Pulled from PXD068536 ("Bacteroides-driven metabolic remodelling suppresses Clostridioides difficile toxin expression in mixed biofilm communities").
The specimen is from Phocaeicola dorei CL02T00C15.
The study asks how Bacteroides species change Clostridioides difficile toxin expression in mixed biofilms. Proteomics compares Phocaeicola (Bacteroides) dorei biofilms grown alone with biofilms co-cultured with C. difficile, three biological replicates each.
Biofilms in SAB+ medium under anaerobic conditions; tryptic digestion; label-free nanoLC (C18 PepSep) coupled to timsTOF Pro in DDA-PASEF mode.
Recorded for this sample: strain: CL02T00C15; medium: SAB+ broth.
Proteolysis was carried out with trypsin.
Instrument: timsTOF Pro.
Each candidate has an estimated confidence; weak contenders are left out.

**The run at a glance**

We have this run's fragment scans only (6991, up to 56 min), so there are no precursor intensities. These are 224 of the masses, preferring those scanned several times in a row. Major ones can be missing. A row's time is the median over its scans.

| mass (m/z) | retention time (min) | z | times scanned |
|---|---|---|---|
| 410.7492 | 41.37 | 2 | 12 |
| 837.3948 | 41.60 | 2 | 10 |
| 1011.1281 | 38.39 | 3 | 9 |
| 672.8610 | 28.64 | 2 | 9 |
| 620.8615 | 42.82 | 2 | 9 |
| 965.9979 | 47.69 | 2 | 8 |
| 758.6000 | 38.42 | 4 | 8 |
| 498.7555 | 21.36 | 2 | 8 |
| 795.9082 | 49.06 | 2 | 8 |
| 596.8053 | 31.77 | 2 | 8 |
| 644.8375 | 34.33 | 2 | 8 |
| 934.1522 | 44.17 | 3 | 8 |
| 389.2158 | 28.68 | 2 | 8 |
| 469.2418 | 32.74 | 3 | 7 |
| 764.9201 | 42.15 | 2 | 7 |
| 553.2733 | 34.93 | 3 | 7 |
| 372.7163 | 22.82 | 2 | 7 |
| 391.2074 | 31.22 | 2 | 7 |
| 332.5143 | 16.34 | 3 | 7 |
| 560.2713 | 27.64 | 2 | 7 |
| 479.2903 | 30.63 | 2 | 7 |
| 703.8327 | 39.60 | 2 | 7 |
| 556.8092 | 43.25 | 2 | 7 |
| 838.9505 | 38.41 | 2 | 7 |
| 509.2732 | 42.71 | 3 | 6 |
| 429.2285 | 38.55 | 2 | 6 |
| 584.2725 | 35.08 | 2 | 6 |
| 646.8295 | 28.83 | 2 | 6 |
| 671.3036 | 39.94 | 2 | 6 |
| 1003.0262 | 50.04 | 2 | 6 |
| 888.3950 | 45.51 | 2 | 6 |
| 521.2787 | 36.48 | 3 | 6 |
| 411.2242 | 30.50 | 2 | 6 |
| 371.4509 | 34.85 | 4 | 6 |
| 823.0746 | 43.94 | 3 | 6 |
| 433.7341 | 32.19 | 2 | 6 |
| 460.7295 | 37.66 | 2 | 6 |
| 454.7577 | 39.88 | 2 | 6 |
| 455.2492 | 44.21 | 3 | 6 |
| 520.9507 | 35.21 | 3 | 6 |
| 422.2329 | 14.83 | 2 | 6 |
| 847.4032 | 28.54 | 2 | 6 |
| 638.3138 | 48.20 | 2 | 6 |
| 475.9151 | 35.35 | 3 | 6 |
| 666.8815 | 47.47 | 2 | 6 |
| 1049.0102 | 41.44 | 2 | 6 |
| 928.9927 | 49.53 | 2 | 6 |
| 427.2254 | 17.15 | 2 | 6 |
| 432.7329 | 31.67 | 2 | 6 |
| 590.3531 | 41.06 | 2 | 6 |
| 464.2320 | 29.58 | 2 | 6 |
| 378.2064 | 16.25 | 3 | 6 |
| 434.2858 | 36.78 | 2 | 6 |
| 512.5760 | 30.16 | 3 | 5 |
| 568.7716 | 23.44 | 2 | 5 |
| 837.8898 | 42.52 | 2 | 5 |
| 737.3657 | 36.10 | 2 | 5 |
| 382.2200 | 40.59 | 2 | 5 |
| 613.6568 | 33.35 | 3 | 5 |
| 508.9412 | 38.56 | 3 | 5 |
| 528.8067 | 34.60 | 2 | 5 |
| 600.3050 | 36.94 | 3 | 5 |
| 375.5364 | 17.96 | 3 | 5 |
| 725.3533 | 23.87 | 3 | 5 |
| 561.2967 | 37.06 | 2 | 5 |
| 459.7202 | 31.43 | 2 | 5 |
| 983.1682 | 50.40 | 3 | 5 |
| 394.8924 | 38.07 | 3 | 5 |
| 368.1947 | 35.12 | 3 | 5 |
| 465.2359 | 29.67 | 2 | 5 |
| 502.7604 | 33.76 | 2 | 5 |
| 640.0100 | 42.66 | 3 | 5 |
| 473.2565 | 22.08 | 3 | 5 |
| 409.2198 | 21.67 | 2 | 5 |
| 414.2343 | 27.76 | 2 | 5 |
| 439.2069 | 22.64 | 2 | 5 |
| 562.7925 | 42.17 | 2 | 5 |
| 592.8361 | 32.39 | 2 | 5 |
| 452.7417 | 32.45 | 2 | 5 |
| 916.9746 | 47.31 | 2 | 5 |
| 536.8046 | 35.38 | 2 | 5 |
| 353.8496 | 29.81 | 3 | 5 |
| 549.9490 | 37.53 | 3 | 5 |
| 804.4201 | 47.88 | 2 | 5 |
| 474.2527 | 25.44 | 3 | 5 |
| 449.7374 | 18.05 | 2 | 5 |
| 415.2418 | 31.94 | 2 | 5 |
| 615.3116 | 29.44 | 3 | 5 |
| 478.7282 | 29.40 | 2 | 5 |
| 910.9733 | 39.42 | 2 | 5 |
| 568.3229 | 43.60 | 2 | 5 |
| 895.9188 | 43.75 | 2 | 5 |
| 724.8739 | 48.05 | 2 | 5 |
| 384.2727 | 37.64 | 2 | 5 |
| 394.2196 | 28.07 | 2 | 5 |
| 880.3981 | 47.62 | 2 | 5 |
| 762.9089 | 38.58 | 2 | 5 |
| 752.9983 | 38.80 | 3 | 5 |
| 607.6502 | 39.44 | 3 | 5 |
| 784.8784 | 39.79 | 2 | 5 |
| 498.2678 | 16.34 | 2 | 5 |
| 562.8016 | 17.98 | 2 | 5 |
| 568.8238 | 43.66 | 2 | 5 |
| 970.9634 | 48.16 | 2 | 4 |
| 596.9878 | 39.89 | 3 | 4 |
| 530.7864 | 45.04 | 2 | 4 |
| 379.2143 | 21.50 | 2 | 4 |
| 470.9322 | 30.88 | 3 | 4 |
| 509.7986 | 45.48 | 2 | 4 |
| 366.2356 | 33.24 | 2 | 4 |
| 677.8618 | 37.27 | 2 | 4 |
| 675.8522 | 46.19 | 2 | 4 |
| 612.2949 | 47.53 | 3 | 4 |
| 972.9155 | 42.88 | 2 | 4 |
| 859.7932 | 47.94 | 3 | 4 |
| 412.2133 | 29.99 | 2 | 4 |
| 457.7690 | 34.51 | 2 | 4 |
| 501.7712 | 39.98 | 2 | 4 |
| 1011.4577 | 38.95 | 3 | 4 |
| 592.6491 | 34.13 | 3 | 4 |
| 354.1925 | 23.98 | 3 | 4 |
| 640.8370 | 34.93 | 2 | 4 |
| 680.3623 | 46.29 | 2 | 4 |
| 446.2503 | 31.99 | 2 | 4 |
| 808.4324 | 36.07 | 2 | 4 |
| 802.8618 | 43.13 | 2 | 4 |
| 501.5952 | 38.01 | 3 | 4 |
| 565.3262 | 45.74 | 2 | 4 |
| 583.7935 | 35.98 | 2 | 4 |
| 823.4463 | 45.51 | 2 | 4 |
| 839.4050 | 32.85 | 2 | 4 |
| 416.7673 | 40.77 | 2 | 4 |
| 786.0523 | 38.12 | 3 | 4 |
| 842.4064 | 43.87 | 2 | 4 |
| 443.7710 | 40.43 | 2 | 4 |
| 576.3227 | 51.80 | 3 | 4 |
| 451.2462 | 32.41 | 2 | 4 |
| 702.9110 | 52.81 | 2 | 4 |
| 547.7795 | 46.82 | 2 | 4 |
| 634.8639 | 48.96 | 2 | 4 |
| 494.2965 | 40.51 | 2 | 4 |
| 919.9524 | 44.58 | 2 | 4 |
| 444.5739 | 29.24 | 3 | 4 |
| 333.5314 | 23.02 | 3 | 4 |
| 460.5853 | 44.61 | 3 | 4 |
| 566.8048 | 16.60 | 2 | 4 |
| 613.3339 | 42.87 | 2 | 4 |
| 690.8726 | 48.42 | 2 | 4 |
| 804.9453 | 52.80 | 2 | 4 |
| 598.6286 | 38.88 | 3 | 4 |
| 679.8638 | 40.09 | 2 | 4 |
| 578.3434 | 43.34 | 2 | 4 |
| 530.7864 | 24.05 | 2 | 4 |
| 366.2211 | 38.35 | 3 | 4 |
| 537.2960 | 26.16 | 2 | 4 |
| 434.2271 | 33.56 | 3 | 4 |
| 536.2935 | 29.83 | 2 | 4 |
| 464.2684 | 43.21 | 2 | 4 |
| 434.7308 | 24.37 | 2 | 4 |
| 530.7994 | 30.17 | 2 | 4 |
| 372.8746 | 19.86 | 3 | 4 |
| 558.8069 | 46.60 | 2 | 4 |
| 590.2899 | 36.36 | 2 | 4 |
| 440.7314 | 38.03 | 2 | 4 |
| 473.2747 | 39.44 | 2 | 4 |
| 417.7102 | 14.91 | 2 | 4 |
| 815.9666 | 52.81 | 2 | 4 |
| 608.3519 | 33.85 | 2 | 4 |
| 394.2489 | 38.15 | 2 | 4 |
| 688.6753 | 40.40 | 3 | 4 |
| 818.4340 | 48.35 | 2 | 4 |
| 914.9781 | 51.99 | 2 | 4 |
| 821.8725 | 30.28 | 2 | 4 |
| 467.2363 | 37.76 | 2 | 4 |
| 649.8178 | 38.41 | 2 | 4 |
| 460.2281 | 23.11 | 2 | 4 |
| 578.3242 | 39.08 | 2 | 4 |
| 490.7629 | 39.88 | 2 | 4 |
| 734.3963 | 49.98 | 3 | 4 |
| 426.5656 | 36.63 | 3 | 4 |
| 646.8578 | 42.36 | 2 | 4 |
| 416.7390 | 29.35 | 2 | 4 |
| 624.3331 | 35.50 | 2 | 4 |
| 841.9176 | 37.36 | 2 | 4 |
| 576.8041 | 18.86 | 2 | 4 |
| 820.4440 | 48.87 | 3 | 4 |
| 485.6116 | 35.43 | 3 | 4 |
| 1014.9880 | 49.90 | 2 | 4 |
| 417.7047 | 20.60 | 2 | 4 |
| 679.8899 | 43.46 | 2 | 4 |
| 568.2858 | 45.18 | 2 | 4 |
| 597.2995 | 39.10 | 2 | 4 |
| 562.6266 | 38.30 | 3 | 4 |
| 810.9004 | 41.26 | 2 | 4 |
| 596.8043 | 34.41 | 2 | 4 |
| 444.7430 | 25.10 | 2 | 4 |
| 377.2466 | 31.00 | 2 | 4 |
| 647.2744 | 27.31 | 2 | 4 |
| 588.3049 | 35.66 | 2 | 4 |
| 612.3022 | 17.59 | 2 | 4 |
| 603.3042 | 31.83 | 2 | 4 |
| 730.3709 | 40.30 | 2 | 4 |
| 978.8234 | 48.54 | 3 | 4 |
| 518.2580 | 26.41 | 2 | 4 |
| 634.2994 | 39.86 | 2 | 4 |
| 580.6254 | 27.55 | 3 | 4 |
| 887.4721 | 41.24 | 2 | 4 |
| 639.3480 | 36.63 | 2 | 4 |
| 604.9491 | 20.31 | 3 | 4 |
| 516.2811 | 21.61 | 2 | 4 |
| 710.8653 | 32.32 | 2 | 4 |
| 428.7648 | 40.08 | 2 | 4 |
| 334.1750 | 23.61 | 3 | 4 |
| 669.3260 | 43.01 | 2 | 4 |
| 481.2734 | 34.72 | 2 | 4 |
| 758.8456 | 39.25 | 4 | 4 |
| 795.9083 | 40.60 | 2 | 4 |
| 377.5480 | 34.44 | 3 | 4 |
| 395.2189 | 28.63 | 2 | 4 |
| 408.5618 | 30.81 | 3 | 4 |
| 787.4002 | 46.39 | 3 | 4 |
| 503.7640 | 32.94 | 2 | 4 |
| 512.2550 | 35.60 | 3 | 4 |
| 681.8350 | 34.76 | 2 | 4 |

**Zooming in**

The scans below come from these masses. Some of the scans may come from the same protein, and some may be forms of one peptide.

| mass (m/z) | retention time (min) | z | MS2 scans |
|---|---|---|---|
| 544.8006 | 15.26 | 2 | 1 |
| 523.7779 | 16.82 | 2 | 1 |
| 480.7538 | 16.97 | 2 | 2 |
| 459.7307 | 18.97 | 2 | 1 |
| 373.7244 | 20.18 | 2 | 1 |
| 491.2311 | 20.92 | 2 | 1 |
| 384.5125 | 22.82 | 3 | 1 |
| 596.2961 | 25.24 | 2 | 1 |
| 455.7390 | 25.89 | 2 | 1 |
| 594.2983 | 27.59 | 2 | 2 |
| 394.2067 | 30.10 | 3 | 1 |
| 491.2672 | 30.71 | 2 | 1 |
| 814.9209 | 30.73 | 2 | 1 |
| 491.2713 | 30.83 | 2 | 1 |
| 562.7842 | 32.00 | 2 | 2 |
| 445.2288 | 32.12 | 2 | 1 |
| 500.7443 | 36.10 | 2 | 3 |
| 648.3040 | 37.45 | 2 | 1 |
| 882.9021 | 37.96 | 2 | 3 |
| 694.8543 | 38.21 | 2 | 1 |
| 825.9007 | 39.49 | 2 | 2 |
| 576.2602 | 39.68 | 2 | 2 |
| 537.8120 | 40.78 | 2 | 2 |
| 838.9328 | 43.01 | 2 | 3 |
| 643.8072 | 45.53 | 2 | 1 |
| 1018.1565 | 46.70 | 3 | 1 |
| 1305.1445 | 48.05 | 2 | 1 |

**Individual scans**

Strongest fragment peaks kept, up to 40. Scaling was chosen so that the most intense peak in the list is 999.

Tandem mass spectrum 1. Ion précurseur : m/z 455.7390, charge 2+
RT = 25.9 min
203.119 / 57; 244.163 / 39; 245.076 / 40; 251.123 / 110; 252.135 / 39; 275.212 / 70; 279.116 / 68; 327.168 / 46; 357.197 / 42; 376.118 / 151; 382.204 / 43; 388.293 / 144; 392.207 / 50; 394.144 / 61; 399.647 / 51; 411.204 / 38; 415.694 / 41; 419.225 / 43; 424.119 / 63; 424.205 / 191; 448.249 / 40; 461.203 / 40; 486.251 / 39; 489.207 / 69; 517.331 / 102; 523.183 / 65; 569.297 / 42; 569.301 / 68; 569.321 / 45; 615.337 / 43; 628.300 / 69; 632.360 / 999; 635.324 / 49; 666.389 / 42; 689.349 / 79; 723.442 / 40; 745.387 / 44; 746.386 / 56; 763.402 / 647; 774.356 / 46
Best match: FMDEIKK [very strong]
Ions assigned:
245.076,internal-DE
251.123,a2+
275.212,y2+
279.116,b2+
376.118,internal-MDE
382.204,y6++
388.293,y3+
394.144,b3+
517.331,y4+
523.183,b4+
615.337,y5-NH3+
632.360,y5+
745.387,y6-H2O+
746.386,y6-NH3+
763.402,y6+

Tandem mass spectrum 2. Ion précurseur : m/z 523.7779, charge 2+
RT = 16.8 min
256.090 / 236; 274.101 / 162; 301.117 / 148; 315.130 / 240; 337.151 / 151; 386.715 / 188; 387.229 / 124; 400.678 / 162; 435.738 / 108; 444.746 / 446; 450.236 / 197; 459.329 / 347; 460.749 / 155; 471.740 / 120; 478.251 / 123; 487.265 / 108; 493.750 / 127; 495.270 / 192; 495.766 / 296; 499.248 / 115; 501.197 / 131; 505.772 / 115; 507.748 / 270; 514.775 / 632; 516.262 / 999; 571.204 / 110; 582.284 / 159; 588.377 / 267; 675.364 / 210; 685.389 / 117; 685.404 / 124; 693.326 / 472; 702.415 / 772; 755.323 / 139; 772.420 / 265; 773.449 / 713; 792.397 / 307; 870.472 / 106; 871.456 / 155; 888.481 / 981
Best match: GTDANEALKK [very strong]
Ions assigned:
256.090,b3-H2O+
274.101,b3+
301.117,internal-DAN
315.130,internal-ANE
387.229,y7++
435.738,y8-H2O++
444.746,y8++
459.329,y4+
495.270,y9++
514.775,p-H2O++
571.204,b6-NH3+
588.377,y5+
685.389,y6-NH3+
702.415,y6+
755.323,b8-NH3+
773.449,y7+
870.472,y8-H2O+
871.456,y8-NH3+
888.481,y8+

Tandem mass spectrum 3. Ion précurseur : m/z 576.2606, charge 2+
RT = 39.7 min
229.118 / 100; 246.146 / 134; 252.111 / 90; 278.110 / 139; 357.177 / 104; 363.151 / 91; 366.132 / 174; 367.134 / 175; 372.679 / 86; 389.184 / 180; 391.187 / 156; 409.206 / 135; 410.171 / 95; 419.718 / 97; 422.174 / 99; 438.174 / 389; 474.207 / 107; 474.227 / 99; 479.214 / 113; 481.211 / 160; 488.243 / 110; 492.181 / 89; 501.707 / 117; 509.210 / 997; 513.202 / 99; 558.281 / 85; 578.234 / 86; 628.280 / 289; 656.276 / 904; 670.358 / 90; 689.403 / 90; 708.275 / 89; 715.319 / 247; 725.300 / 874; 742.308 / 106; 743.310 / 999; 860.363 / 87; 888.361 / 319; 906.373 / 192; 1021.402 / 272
Best match: NHDAAFSYNL [very strong]
Ions assigned:
229.118,y2-NH3+
246.146,y2+
252.111,b2+
363.151,b7-H2O++
367.134,b3+
409.206,y3+
438.174,b4+
479.214,y4-NH3+
481.211,a5+
492.181,b5-NH3+
501.707,b9-H2O++
509.210,b5+
628.280,a6+
656.276,b6+
715.319,a7+
725.300,b7-H2O+
743.310,b7+
888.361,b8-H2O+
906.373,b8+

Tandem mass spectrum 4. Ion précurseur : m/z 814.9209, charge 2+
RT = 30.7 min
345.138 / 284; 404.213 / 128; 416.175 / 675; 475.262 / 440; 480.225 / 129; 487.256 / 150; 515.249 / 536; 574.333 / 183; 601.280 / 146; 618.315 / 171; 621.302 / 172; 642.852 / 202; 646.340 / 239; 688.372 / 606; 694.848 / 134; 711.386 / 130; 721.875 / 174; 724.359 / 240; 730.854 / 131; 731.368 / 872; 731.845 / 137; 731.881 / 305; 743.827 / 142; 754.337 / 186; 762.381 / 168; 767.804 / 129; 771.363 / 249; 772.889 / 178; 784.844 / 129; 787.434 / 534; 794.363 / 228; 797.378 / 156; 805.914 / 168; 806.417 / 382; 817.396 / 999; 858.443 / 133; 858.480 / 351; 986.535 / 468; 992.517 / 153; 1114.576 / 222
Best match: SQEAVQQAVNVTQAR [very strong]
Ions assigned:
345.138,b3+
416.175,b4+
475.262,y4+
515.249,b5+
574.333,y5+
642.852,y12++
688.372,y6+
754.337,b7-NH3+
771.363,b7+
787.434,y7+
805.914,p-H2O++
806.417,p-NH3++
858.480,y8+
986.535,y9+
1114.576,y10+

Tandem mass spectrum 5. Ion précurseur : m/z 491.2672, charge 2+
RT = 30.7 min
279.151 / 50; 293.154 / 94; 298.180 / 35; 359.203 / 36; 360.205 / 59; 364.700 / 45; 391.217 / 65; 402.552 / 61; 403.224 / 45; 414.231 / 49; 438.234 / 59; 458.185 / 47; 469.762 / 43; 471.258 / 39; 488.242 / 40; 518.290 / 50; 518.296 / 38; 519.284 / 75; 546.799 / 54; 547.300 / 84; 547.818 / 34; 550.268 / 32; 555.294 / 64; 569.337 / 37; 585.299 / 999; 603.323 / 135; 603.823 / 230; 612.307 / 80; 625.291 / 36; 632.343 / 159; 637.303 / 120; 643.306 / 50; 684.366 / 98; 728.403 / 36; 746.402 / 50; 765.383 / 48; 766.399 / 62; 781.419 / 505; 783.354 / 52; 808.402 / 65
Best match: SIPVPEPSR [strong]
Ions assigned:
293.154,y5++
298.180,b3+
359.203,y3+
391.217,y7++
488.242,y4+
585.299,y5+
684.366,y6+
781.419,y7+

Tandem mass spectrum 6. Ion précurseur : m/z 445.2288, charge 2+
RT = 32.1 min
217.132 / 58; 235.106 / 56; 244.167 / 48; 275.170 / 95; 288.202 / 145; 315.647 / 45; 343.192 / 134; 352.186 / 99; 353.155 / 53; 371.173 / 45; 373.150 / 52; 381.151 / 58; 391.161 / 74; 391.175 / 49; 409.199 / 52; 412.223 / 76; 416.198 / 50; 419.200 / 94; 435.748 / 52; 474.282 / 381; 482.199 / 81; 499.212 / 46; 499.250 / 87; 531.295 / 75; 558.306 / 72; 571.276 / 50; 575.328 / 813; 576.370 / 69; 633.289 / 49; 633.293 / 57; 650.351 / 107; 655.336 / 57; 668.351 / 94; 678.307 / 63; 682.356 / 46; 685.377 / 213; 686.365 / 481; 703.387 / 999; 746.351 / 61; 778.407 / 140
Best match: GEQTWLR [very strong]
Ions assigned:
288.202,y2+
343.192,y5-H2O++
474.282,y3+
558.306,y4-NH3+
575.328,y4+
685.377,y5-H2O+
686.365,y5-NH3+
703.387,y5+

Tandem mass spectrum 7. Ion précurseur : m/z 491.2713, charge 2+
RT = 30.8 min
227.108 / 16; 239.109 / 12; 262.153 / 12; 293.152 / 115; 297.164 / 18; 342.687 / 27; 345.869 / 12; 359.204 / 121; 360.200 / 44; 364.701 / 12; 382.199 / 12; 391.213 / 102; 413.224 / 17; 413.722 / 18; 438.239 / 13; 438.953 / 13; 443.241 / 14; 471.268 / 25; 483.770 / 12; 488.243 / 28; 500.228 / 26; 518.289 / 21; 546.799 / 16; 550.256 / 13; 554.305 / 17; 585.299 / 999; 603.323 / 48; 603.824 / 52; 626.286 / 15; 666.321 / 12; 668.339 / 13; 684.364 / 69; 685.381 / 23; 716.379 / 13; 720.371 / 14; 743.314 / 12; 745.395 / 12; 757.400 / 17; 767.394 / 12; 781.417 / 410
The same precursor as scan 5 and at about the same time. The peaks in common include that scan's y3+, y4+, y5+, y5++, y6+, y7+ and y7++.
Best match: SIPVPEPSR [very strong]
Ions assigned:
262.153,y2+
293.152,y5++
342.687,y6++
359.204,y3+
391.213,y7++
488.243,y4+
585.299,y5+
684.364,y6+
781.417,y7+

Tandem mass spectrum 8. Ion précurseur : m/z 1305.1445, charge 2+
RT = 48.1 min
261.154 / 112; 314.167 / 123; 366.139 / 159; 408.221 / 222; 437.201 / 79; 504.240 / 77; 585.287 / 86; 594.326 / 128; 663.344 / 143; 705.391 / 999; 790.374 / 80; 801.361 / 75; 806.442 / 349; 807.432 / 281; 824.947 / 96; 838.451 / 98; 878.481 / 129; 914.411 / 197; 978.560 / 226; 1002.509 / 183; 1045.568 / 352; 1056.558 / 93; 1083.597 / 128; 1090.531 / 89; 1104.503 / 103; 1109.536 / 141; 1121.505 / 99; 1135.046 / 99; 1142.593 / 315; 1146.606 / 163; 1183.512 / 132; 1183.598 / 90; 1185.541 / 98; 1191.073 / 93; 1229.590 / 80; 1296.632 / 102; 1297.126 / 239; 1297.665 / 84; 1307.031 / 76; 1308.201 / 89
Best match: EVLQDTNNSTVDFTPAATPSLFNK [strong]
Ions assigned:
261.154,y2+
408.221,y3+
585.287,b5+
705.391,y6+
806.442,y7+
914.411,b8+
1045.568,y10+
1146.606,y11+
1191.073,y22++
1296.632,p-NH3++
1297.126,p-NH3++ 13C

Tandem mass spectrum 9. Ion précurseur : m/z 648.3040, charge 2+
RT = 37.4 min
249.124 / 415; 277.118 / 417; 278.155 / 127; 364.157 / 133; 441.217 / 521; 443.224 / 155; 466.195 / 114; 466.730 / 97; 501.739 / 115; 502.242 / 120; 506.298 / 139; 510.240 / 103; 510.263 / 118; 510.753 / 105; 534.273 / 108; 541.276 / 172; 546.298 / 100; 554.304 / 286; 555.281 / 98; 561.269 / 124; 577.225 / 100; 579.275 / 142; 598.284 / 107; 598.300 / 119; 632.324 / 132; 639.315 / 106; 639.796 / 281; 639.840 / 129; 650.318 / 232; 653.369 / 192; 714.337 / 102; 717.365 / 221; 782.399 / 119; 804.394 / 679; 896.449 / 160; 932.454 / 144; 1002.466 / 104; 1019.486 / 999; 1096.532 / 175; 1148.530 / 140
Best match: FESQSYIYMK [very strong]
Ions assigned:
249.124,a2+
277.118,b2+
278.155,y2+
441.217,y3+
466.195,internal-SQSY
466.730,y7++
501.739,y8-NH3++
502.242,y8-NH3++ 13C
510.240,y8++
554.304,y4+
639.796,p-NH3++
717.365,y5+
804.394,y6+
932.454,y7+
1002.466,y8-NH3+
1019.486,y8+
1148.530,y9+

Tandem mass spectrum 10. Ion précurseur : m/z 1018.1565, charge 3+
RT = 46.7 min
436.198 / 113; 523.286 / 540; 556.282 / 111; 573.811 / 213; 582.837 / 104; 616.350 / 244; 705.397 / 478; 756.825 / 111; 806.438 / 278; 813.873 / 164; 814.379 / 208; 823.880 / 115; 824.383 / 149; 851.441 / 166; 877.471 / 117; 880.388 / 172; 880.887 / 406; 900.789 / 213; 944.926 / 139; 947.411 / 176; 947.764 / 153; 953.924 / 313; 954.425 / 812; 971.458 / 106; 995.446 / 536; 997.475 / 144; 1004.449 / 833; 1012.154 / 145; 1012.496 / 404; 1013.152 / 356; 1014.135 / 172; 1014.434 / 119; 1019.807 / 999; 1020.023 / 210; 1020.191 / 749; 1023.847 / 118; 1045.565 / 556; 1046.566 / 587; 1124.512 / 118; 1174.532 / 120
Against scan 8, the neutral mass is about 443.17 Da heavier. Recurring here: that scan's y6+, y7+ and y10+.
Best match: DGDREVLQDTNNSTVDFTPAATPSLFNK [weak]
Ions assigned:
523.286,y10++
573.811,y11++
705.397,y6+
806.438,y7+
813.873,b15-H2O++
814.379,b15-H2O++ 13C
877.471,y8+
880.388,b16++
944.926,b17-H2O++
953.924,b17++
995.446,b18-H2O++
1004.449,b18++
1012.154,p-H2O+++
1012.496,p-H2O+++ 13C
1045.565,y10+
1046.566,y10+ 13C
1174.532,b22++

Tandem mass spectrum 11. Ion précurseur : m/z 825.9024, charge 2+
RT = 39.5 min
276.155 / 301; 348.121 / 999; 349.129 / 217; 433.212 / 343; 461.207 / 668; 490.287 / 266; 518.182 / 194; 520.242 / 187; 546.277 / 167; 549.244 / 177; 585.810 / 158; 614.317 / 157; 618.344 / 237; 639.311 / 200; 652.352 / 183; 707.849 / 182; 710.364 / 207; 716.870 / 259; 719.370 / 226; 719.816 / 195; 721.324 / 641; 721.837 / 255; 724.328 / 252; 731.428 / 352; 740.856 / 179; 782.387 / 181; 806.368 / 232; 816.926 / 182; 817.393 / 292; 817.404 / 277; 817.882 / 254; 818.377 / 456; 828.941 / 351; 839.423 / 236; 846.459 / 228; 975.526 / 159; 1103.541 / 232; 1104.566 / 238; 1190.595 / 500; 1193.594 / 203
Best match: SMEISEENLQTIEK [very strong]
Ions assigned:
276.155,y2+
348.121,b3+
433.212,a4+
461.207,b4+
490.287,y4+
618.344,y5+
652.352,y11++
707.849,y12-H2O++
716.870,y12++
731.428,y6+
782.387,y13++
817.393,p-NH3++
1103.541,y9+
1190.595,y10+

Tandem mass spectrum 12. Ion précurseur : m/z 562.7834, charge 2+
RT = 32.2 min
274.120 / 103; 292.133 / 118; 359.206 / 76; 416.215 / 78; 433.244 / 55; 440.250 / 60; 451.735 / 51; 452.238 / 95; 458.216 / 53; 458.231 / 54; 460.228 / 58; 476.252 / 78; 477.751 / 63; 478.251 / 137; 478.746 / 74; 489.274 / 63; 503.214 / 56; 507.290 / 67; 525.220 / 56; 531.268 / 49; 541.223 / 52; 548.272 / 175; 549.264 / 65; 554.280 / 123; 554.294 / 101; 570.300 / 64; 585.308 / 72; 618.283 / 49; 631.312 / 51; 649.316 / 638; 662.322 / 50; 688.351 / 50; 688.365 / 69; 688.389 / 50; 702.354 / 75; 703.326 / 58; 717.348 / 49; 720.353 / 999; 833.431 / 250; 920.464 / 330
Best match: GFSLATDNATK [very strong]
Ions assigned:
274.120,b3-H2O+
292.133,b3+
416.215,y4-NH3+
433.244,y4+
451.735,y9-H2O++
458.231,b5-H2O+
476.252,b5+
548.272,y5+
554.280,p-NH3++
631.312,y6-H2O+
649.316,y6+
702.354,y7-H2O+
703.326,y7-NH3+
720.353,y7+
833.431,y8+
920.464,y9+

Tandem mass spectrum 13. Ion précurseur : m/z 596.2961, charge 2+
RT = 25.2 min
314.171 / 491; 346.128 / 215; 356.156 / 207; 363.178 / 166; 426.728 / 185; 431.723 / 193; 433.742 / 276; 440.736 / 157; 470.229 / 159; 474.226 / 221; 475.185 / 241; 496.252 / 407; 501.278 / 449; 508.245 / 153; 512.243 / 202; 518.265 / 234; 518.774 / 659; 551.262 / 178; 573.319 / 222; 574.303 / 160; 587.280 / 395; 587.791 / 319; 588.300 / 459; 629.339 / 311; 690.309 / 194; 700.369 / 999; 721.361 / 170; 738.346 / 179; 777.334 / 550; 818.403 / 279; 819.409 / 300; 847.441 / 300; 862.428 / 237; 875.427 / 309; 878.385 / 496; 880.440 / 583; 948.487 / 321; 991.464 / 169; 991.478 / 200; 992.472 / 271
Best match: SLITSEEGNNK [strong]
Ions assigned:
587.280,p-H2O++
587.791,p-NH3++
690.309,y6+
777.334,y7+
878.385,y8+
991.464,y9+
Further peaks fit a co-eluting peptide: DETFAQTQPR (2+, m/z 596.78): y4+ 501.278, y5+ 629.339, y6+ 700.369, y7+ 847.441, y8+ 948.487

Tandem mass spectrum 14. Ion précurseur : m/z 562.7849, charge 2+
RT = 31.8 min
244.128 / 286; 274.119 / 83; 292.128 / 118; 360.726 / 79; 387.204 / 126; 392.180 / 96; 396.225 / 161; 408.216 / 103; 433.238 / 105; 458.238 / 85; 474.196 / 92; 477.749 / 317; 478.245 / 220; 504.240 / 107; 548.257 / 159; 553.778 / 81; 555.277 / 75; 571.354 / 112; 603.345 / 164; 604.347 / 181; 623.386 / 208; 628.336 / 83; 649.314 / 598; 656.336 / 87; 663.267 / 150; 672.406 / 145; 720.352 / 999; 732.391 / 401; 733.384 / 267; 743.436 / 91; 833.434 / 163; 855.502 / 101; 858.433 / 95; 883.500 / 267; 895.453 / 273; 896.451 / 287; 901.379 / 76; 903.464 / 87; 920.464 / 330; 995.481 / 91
The same precursor as scan 12 and at about the same time. Recurring here: that scan's b3+, y4+, y6+, y7+, y8+ and y9+.
Best match: GFSLATDNATK [very strong]
Ions assigned:
274.119,b3-H2O+
292.128,b3+
387.204,b4-H2O+
408.216,y8-H2O++
433.238,y4+
458.238,b5-H2O+
553.778,p-H2O++
649.314,y6+
720.352,y7+
833.434,y8+
920.464,y9+

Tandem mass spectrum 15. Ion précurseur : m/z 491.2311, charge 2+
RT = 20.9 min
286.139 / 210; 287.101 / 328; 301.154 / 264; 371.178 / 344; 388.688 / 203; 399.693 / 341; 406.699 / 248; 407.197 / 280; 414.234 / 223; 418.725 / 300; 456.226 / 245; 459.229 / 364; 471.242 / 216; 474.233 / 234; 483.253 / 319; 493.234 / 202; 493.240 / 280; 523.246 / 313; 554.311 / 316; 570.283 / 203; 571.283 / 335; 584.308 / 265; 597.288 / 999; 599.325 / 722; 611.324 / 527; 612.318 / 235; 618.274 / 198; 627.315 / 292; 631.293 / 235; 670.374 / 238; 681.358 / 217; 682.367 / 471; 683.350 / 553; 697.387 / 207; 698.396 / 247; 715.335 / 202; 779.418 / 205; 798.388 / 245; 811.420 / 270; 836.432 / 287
Best match: NGNVGETYK [weak]
Ions assigned:
523.246,y4-NH3+
597.288,y5+

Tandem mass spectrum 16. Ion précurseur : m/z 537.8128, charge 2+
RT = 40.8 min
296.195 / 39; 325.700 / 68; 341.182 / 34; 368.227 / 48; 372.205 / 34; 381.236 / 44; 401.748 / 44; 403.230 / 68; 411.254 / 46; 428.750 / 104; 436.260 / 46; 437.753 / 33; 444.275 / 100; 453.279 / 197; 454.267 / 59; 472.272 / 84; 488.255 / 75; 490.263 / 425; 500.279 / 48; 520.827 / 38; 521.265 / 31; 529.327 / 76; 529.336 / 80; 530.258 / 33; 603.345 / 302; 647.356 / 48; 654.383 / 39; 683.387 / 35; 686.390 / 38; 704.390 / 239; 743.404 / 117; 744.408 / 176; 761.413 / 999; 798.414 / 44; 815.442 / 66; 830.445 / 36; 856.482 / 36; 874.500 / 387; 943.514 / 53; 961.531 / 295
Best match: LSLGTISVER [very strong]
Ions assigned:
296.195,b3-H2O+
372.205,y7-H2O++
403.230,y3+
428.750,y8-H2O++
437.753,y8++
454.267,b5-H2O+
472.272,b5+
490.263,y4+
603.345,y5+
654.383,b7-H2O+
686.390,y6-H2O+
704.390,y6+
743.404,y7-H2O+
761.413,y7+
856.482,y8-H2O+
874.500,y8+
943.514,y9-H2O+
961.531,y9+

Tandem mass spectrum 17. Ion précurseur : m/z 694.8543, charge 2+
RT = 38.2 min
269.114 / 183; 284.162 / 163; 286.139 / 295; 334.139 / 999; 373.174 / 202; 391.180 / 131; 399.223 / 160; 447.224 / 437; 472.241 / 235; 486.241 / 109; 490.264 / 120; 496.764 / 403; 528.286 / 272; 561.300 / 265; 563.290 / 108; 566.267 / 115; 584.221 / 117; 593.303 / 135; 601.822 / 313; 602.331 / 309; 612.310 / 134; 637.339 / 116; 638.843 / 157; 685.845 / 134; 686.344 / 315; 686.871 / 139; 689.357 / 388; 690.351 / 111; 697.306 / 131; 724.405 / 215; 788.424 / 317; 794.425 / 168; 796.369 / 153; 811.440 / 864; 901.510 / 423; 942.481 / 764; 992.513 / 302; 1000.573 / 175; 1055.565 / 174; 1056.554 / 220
Best match: DAFLMSNHNLVK [very strong]
Ions assigned:
334.139,b3+
447.224,b4+
528.286,y9++
593.303,y10-NH3++
601.822,y10++
637.339,y11++
685.845,p-H2O++
686.344,p-NH3++
724.405,y6+
811.440,y7+
942.481,y8+
1055.565,y9+

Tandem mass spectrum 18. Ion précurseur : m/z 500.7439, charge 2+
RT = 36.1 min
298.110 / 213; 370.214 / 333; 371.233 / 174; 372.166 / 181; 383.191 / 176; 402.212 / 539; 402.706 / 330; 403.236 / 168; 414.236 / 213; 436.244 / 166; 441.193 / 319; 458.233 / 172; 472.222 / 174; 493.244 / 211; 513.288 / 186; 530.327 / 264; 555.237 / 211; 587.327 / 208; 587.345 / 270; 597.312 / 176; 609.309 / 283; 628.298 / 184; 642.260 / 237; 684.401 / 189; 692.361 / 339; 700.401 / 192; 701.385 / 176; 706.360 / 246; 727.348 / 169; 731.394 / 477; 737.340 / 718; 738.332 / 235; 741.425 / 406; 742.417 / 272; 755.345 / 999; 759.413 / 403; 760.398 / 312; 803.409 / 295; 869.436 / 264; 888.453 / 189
Best match: unassigned

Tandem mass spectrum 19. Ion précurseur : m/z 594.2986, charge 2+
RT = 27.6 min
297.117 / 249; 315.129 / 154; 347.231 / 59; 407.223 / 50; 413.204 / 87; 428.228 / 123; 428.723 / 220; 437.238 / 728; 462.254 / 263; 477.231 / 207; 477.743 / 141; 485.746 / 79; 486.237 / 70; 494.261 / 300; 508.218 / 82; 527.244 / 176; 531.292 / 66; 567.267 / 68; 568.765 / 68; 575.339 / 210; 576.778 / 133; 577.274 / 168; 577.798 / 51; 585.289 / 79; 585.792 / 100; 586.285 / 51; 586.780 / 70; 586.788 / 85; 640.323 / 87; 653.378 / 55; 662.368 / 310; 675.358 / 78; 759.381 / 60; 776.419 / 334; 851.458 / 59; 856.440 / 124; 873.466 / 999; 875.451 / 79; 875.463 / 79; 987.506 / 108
Best match: EANPNSIDLSK [very strong]
Ions assigned:
297.117,b3-H2O+
315.129,b3+
347.231,y3+
428.228,y8-H2O++
428.723,y8-NH3++
437.238,y8++
462.254,y4+
485.746,y9-NH3++
494.261,y9++
508.218,b5-H2O+
527.244,internal-PNSID
575.339,y5+
585.289,p-H2O++
585.792,p-NH3++
662.368,y6+
759.381,y7-NH3+
776.419,y7+
856.440,y8-NH3+
873.466,y8+
987.506,y9+

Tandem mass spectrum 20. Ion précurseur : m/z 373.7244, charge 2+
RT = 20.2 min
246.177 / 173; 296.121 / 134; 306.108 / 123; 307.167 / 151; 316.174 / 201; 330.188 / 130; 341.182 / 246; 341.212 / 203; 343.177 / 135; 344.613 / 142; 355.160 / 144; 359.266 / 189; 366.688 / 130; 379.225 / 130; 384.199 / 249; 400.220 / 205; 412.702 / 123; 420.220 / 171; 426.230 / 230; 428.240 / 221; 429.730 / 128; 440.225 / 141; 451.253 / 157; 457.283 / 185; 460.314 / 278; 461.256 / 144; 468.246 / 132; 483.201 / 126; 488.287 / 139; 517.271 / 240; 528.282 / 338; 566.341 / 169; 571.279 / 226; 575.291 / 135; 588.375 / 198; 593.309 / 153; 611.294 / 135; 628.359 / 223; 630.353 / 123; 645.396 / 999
Best match: TGQTLVK [very strong]
Ions assigned:
246.177,y2+
359.266,y3+
400.220,internal-GQTL
460.314,y4+
588.375,y5+
628.359,y6-NH3+
645.396,y6+

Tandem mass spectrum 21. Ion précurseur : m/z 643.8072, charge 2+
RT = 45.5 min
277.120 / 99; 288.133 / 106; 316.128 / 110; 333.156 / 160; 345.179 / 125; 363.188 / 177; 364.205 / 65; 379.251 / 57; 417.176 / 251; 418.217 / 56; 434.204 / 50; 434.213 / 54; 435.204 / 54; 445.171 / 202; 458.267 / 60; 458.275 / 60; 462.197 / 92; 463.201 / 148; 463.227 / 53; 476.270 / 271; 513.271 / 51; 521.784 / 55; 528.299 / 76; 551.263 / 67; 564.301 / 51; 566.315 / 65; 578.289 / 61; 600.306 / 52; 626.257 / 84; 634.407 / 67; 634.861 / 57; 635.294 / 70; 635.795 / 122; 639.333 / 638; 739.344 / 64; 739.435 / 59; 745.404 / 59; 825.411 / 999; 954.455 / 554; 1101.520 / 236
Best match: ANFEWYIESK [very strong]
Ions assigned:
277.120,internal-FE
316.128,b3-NH3+
333.156,b3+
345.179,y3-H2O+
363.188,y3+
434.204,a4+
445.171,b4-NH3+
462.197,b4+
476.270,y4+
551.263,y8++
626.257,internal-FEWY
635.294,p-NH3++
639.333,y5+
825.411,y6+
954.455,y7+
1101.520,y8+

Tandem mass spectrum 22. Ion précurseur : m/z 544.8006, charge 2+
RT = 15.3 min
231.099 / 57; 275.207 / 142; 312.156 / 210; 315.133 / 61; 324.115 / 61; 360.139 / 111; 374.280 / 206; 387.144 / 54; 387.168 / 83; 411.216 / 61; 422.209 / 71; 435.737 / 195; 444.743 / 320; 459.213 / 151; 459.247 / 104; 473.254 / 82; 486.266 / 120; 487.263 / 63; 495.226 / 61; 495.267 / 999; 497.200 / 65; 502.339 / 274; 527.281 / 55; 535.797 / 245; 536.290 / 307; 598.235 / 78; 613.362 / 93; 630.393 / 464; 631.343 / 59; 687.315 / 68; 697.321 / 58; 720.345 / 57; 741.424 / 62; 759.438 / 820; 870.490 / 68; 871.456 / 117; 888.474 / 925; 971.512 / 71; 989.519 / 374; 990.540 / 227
Best match: VTEEQGAVKK [very strong]
Ions assigned:
231.099,internal-TE
275.207,y2+
312.156,b3-H2O+
315.133,internal-EQG
360.139,internal-TEE
374.280,y3+
435.737,y8-H2O++
444.743,y8++
459.213,b4+
486.266,y9-H2O++
495.267,y9++
502.339,y5+
535.797,p-H2O++
536.290,p-NH3++
613.362,y6-NH3+
630.393,y6+
697.321,b7-H2O+
741.424,y7-H2O+
759.438,y7+
871.456,y8-NH3+
888.474,y8+
971.512,y9-H2O+
989.519,y9+

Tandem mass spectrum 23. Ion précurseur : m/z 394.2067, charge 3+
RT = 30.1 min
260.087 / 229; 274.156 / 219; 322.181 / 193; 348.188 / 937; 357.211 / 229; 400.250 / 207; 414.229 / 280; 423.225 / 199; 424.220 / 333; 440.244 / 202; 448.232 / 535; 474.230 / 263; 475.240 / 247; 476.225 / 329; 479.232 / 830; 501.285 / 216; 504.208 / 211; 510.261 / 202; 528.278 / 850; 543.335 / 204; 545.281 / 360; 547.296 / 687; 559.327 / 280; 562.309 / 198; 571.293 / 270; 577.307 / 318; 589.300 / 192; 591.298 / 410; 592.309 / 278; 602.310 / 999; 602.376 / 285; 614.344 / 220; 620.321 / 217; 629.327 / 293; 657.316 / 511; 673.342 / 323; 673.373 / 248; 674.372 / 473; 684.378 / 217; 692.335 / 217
Best match: LKDMTLMGGSK [very strong]
Ions assigned:
348.188,y4+
357.211,b3+
474.230,b9++
479.232,y5+
571.293,b5-H2O+
589.300,b5+
592.309,y6+
684.378,b6-H2O+

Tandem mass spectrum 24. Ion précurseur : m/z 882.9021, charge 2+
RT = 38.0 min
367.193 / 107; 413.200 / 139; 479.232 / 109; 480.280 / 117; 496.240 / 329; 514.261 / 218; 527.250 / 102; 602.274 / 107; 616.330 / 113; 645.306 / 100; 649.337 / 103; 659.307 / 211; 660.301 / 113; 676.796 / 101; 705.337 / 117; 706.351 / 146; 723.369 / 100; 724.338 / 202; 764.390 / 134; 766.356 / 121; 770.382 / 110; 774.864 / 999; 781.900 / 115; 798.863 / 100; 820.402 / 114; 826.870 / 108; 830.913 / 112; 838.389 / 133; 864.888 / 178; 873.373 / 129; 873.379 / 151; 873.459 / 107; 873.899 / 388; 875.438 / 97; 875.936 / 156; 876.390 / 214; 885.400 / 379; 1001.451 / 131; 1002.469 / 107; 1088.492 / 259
Best match: ESPVTYSYDNEGYLK [very strong]
Ions assigned:
413.200,b4+
480.280,y4+
496.240,b5-H2O+
514.261,b5+
659.307,b6-H2O+
676.796,y11++
706.351,y6-NH3+
723.369,y6+
766.356,y13-NH3++
774.864,y13++
838.389,y7+
873.899,p-H2O++
1001.451,y8+
1088.492,y9+

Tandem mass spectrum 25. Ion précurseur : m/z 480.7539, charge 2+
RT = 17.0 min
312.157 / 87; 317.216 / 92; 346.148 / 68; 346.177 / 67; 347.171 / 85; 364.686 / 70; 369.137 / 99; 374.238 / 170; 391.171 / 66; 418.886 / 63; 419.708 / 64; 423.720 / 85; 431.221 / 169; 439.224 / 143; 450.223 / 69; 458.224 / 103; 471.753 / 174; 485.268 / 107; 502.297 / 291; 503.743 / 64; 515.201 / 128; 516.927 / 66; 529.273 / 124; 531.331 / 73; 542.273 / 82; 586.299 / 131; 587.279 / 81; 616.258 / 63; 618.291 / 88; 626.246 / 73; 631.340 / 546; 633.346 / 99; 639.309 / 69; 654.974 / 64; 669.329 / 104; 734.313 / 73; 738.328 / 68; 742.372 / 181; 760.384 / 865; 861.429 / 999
Compared with scan 22, this peptide measures about 128.09 Da lighter. Moved by the same mass: scan 22's y5+ to 374.238 (y4+ here), y6+ to 502.297 (y5+ here), y7+ to 631.340 (y6+ here), y8+ to 760.384 (y7+ here), y9+ to 861.429 (y8+ here).
Best match: VTEEQGAVK [very strong]
Ions assigned:
312.157,b3-H2O+
317.216,y3+
374.238,y4+
431.221,y8++
471.753,p-H2O++
485.268,y5-NH3+
502.297,y5+
631.340,y6+
742.372,y7-H2O+
760.384,y7+
861.429,y8+

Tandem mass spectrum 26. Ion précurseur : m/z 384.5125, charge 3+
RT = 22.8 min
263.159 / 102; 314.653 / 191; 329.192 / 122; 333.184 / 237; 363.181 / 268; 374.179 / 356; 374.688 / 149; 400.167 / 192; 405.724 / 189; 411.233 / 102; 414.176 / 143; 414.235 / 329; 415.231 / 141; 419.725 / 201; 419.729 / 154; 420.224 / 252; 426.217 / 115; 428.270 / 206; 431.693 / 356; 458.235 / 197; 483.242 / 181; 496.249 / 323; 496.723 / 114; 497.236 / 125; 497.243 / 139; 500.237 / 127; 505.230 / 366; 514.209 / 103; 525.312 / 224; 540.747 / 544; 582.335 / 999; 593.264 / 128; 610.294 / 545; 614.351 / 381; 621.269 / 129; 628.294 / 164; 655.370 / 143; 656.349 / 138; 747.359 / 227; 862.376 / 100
Best match: AAFDHNYASR [very strong]
Ions assigned:
333.184,y3+
374.179,y6++
431.693,y7++
496.249,y4+
496.723,y8-NH3++
505.230,y8++
540.747,y9++
593.264,y5-NH3+
610.294,y5+
747.359,y6+
862.376,y7+

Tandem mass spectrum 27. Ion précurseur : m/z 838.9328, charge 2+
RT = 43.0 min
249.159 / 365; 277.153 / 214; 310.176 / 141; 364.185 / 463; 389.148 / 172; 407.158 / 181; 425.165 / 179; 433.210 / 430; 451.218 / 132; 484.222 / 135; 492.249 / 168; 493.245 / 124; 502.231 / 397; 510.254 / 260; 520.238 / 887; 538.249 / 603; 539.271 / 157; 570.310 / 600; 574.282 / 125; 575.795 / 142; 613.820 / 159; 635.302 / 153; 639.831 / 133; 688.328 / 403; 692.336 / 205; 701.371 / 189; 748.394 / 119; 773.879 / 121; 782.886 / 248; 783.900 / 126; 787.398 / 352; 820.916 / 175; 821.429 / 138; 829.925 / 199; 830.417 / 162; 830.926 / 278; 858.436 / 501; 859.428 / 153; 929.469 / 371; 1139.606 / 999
Best match: IYSSSPLAAVNYTYK [very strong]
Ions assigned:
249.159,a2+
277.153,b2+
310.176,y2+
364.185,b3+
425.165,internal-YSSS
433.210,b4-H2O+
451.218,b4+
510.254,a5+
520.238,b5-H2O+
538.249,b5+
570.310,y10++
574.282,y4+
613.820,y11++
635.302,b6+
688.328,y5+
692.336,y13-NH3++
748.394,b7+
773.879,y14-NH3++
787.398,y6+
829.925,p-H2O++
830.417,p-NH3++
858.436,y7+
929.469,y8+
1139.606,y10+

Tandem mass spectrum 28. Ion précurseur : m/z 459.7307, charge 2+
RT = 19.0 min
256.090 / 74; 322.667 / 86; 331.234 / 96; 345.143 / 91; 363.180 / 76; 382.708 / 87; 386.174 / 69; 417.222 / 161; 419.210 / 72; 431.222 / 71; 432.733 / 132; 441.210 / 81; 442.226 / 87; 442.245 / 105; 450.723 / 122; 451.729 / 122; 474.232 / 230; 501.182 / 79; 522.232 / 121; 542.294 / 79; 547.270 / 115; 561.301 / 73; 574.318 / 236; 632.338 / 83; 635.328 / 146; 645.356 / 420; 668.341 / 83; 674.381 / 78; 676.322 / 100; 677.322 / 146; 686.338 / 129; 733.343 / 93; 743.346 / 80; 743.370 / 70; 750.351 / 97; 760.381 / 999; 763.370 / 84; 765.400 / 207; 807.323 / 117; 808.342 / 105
Against scan 2, the neutral mass is about 128.09 Da lighter. Shifted by that mass, divided by the ion's charge: scan 2's y4+ to 331.234 (y3+ here), y6+ to 574.318 (y5+ here), y7+ to 645.356 (y6+ here), y8+ to 760.381 (y7+ here), y9++ to 431.222 (y8++ here).
Best match: GTDANEALK [very strong]
Ions assigned:
256.090,b3-H2O+
331.234,y3+
345.143,b4+
431.222,y8++
450.723,p-H2O++
574.318,y5+
645.356,y6+
743.346,y7-NH3+
760.381,y7+

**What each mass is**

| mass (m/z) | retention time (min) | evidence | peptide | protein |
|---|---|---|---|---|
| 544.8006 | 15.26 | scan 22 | VTEEQGAVKK | Nitrogen-fixing protein NifU (A0A076IJZ1) |
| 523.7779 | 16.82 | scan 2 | GTDANEALKK | Nitrogen-fixing protein NifU (A0A076IJZ1) |
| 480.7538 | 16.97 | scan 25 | VTEEQGAVK | Nitrogen-fixing protein NifU (A0A076IJZ1) |
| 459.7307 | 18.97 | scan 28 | GTDANEALK | Nitrogen-fixing protein NifU (A0A076IJZ1) |
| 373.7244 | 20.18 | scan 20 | TGQTLVK | Inositol-3-phosphate synthase (A0A076J3H2) |
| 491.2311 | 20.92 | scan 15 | NGNVGETYK (uncertain) | Mfa1 family fimbria major subunit (A0A0K2HG61), if the peptide is right |
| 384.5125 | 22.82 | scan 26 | AAFDHNYASR | Inositol-3-phosphate synthase (A0A076J3H2) |
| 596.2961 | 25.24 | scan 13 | SLITSEEGNNK | Uncharacterized protein (A0A5C6KQ32) |
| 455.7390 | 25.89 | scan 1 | FMDEIKK | Nitrogen-fixing protein NifU (A0A076IJZ1) |
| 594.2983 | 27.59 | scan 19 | EANPNSIDLSK | DUF4876 domain-containing protein (A0A4Q5HZ18) |
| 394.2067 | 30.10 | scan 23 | LKDMTLMGGSK | DUF4595 domain-containing protein (A0A4R4GCP0) |
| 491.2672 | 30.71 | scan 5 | SIPVPEPSR | DUF4595 domain-containing protein (A0A4R4GCP0) |
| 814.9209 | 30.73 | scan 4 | SQEAVQQAVNVTQAR | clpB |
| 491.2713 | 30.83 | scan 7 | SIPVPEPSR | DUF4595 domain-containing protein (A0A4R4GCP0) |
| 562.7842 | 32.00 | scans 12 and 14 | GFSLATDNATK | DUF5033 domain-containing protein (A0A076IW22) |
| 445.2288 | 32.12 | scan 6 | GEQTWLR | DUF5033 domain-containing protein (A0A076IW22) |
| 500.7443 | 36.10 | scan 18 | no label | - |
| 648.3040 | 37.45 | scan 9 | FESQSYIYMK | DUF5033 domain-containing protein (A0A076IW22) |
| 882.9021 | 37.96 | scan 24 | ESPVTYSYDNEGYLK | DUF4595 domain-containing protein (A0A4R4GCP0) |
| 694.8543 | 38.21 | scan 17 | DAFLMSNHNLVK | Mfa1 family fimbria major subunit (A0A0K2HG61) |
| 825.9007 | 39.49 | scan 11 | SMEISEENLQTIEK | Uncharacterized protein (A0A5C6KQ32) |
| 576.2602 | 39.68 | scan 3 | NHDAAFSYNL | DUF5033 domain-containing protein (A0A076IW22) |
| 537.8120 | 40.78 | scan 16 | LSLGTISVER | Mfa1 family fimbria major subunit (A0A0K2HG61) |
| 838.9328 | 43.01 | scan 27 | IYSSSPLAAVNYTYK | DUF4595 domain-containing protein (A0A4R4GCP0) |
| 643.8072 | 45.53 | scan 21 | ANFEWYIESK | DUF4876 domain-containing protein (A0A4Q5HZ18) |
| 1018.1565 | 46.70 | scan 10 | DGDREVLQDTNNSTVDFTPAATPSLFNK (uncertain) | DUF4876 domain-containing protein (A0A4Q5HZ18), if the peptide is right |
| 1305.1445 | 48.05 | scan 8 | EVLQDTNNSTVDFTPAATPSLFNK | DUF4876 domain-containing protein (A0A4Q5HZ18) |

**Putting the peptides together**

- Scans 1, 2, 22, 25 and 28: 5 peptides of Nitrogen-fixing protein NifU (CE91St7_28120, A0A076IJZ1). These scans cover residues 194-210 and 218-227 of its 233 residues.
- Scans 3, 6, 9, 12 and 14: 4 peptides of DUF5033 domain-containing protein (E1I98_23340, A0A076IW22). These scans cover residues 93-99, 146-156, 160-169 and 192-201 of its 201 residues.
- Scans 5, 7, 23, 24 and 27: 4 peptides of DUF4595 domain-containing protein (E1I98_18040, A0A4R4GCP0). These scans cover residues 31-39, 72-86, 123-137 and 235-245 of its 263 residues.
- Scans 8, 19 and 21: 3 peptides of DUF4876 domain-containing protein (F2Y51_02705, A0A4Q5HZ18). These scans cover residues 230-250 and 381-404 of its 404 residues. Scan 10 may belong here too.
- Scans 11 and 13: 2 peptides of Uncharacterized protein (FSA04_13030, A0A5C6KQ32). These scans cover residues 13-26 and 54-64 of its 105 residues.
- Scans 16 and 17: 2 peptides of Mfa1 family fimbria major subunit (E1J06_19770, A0A0K2HG61). These scans cover residues 170-181 and 202-211 of its 538 residues. Scan 15 may belong here too.
- Scans 20 and 26: 2 peptides of Inositol-3-phosphate synthase (CE91St7_29190, A0A076J3H2). These scans cover residues 118-127 and 248-254 of its 435 residues.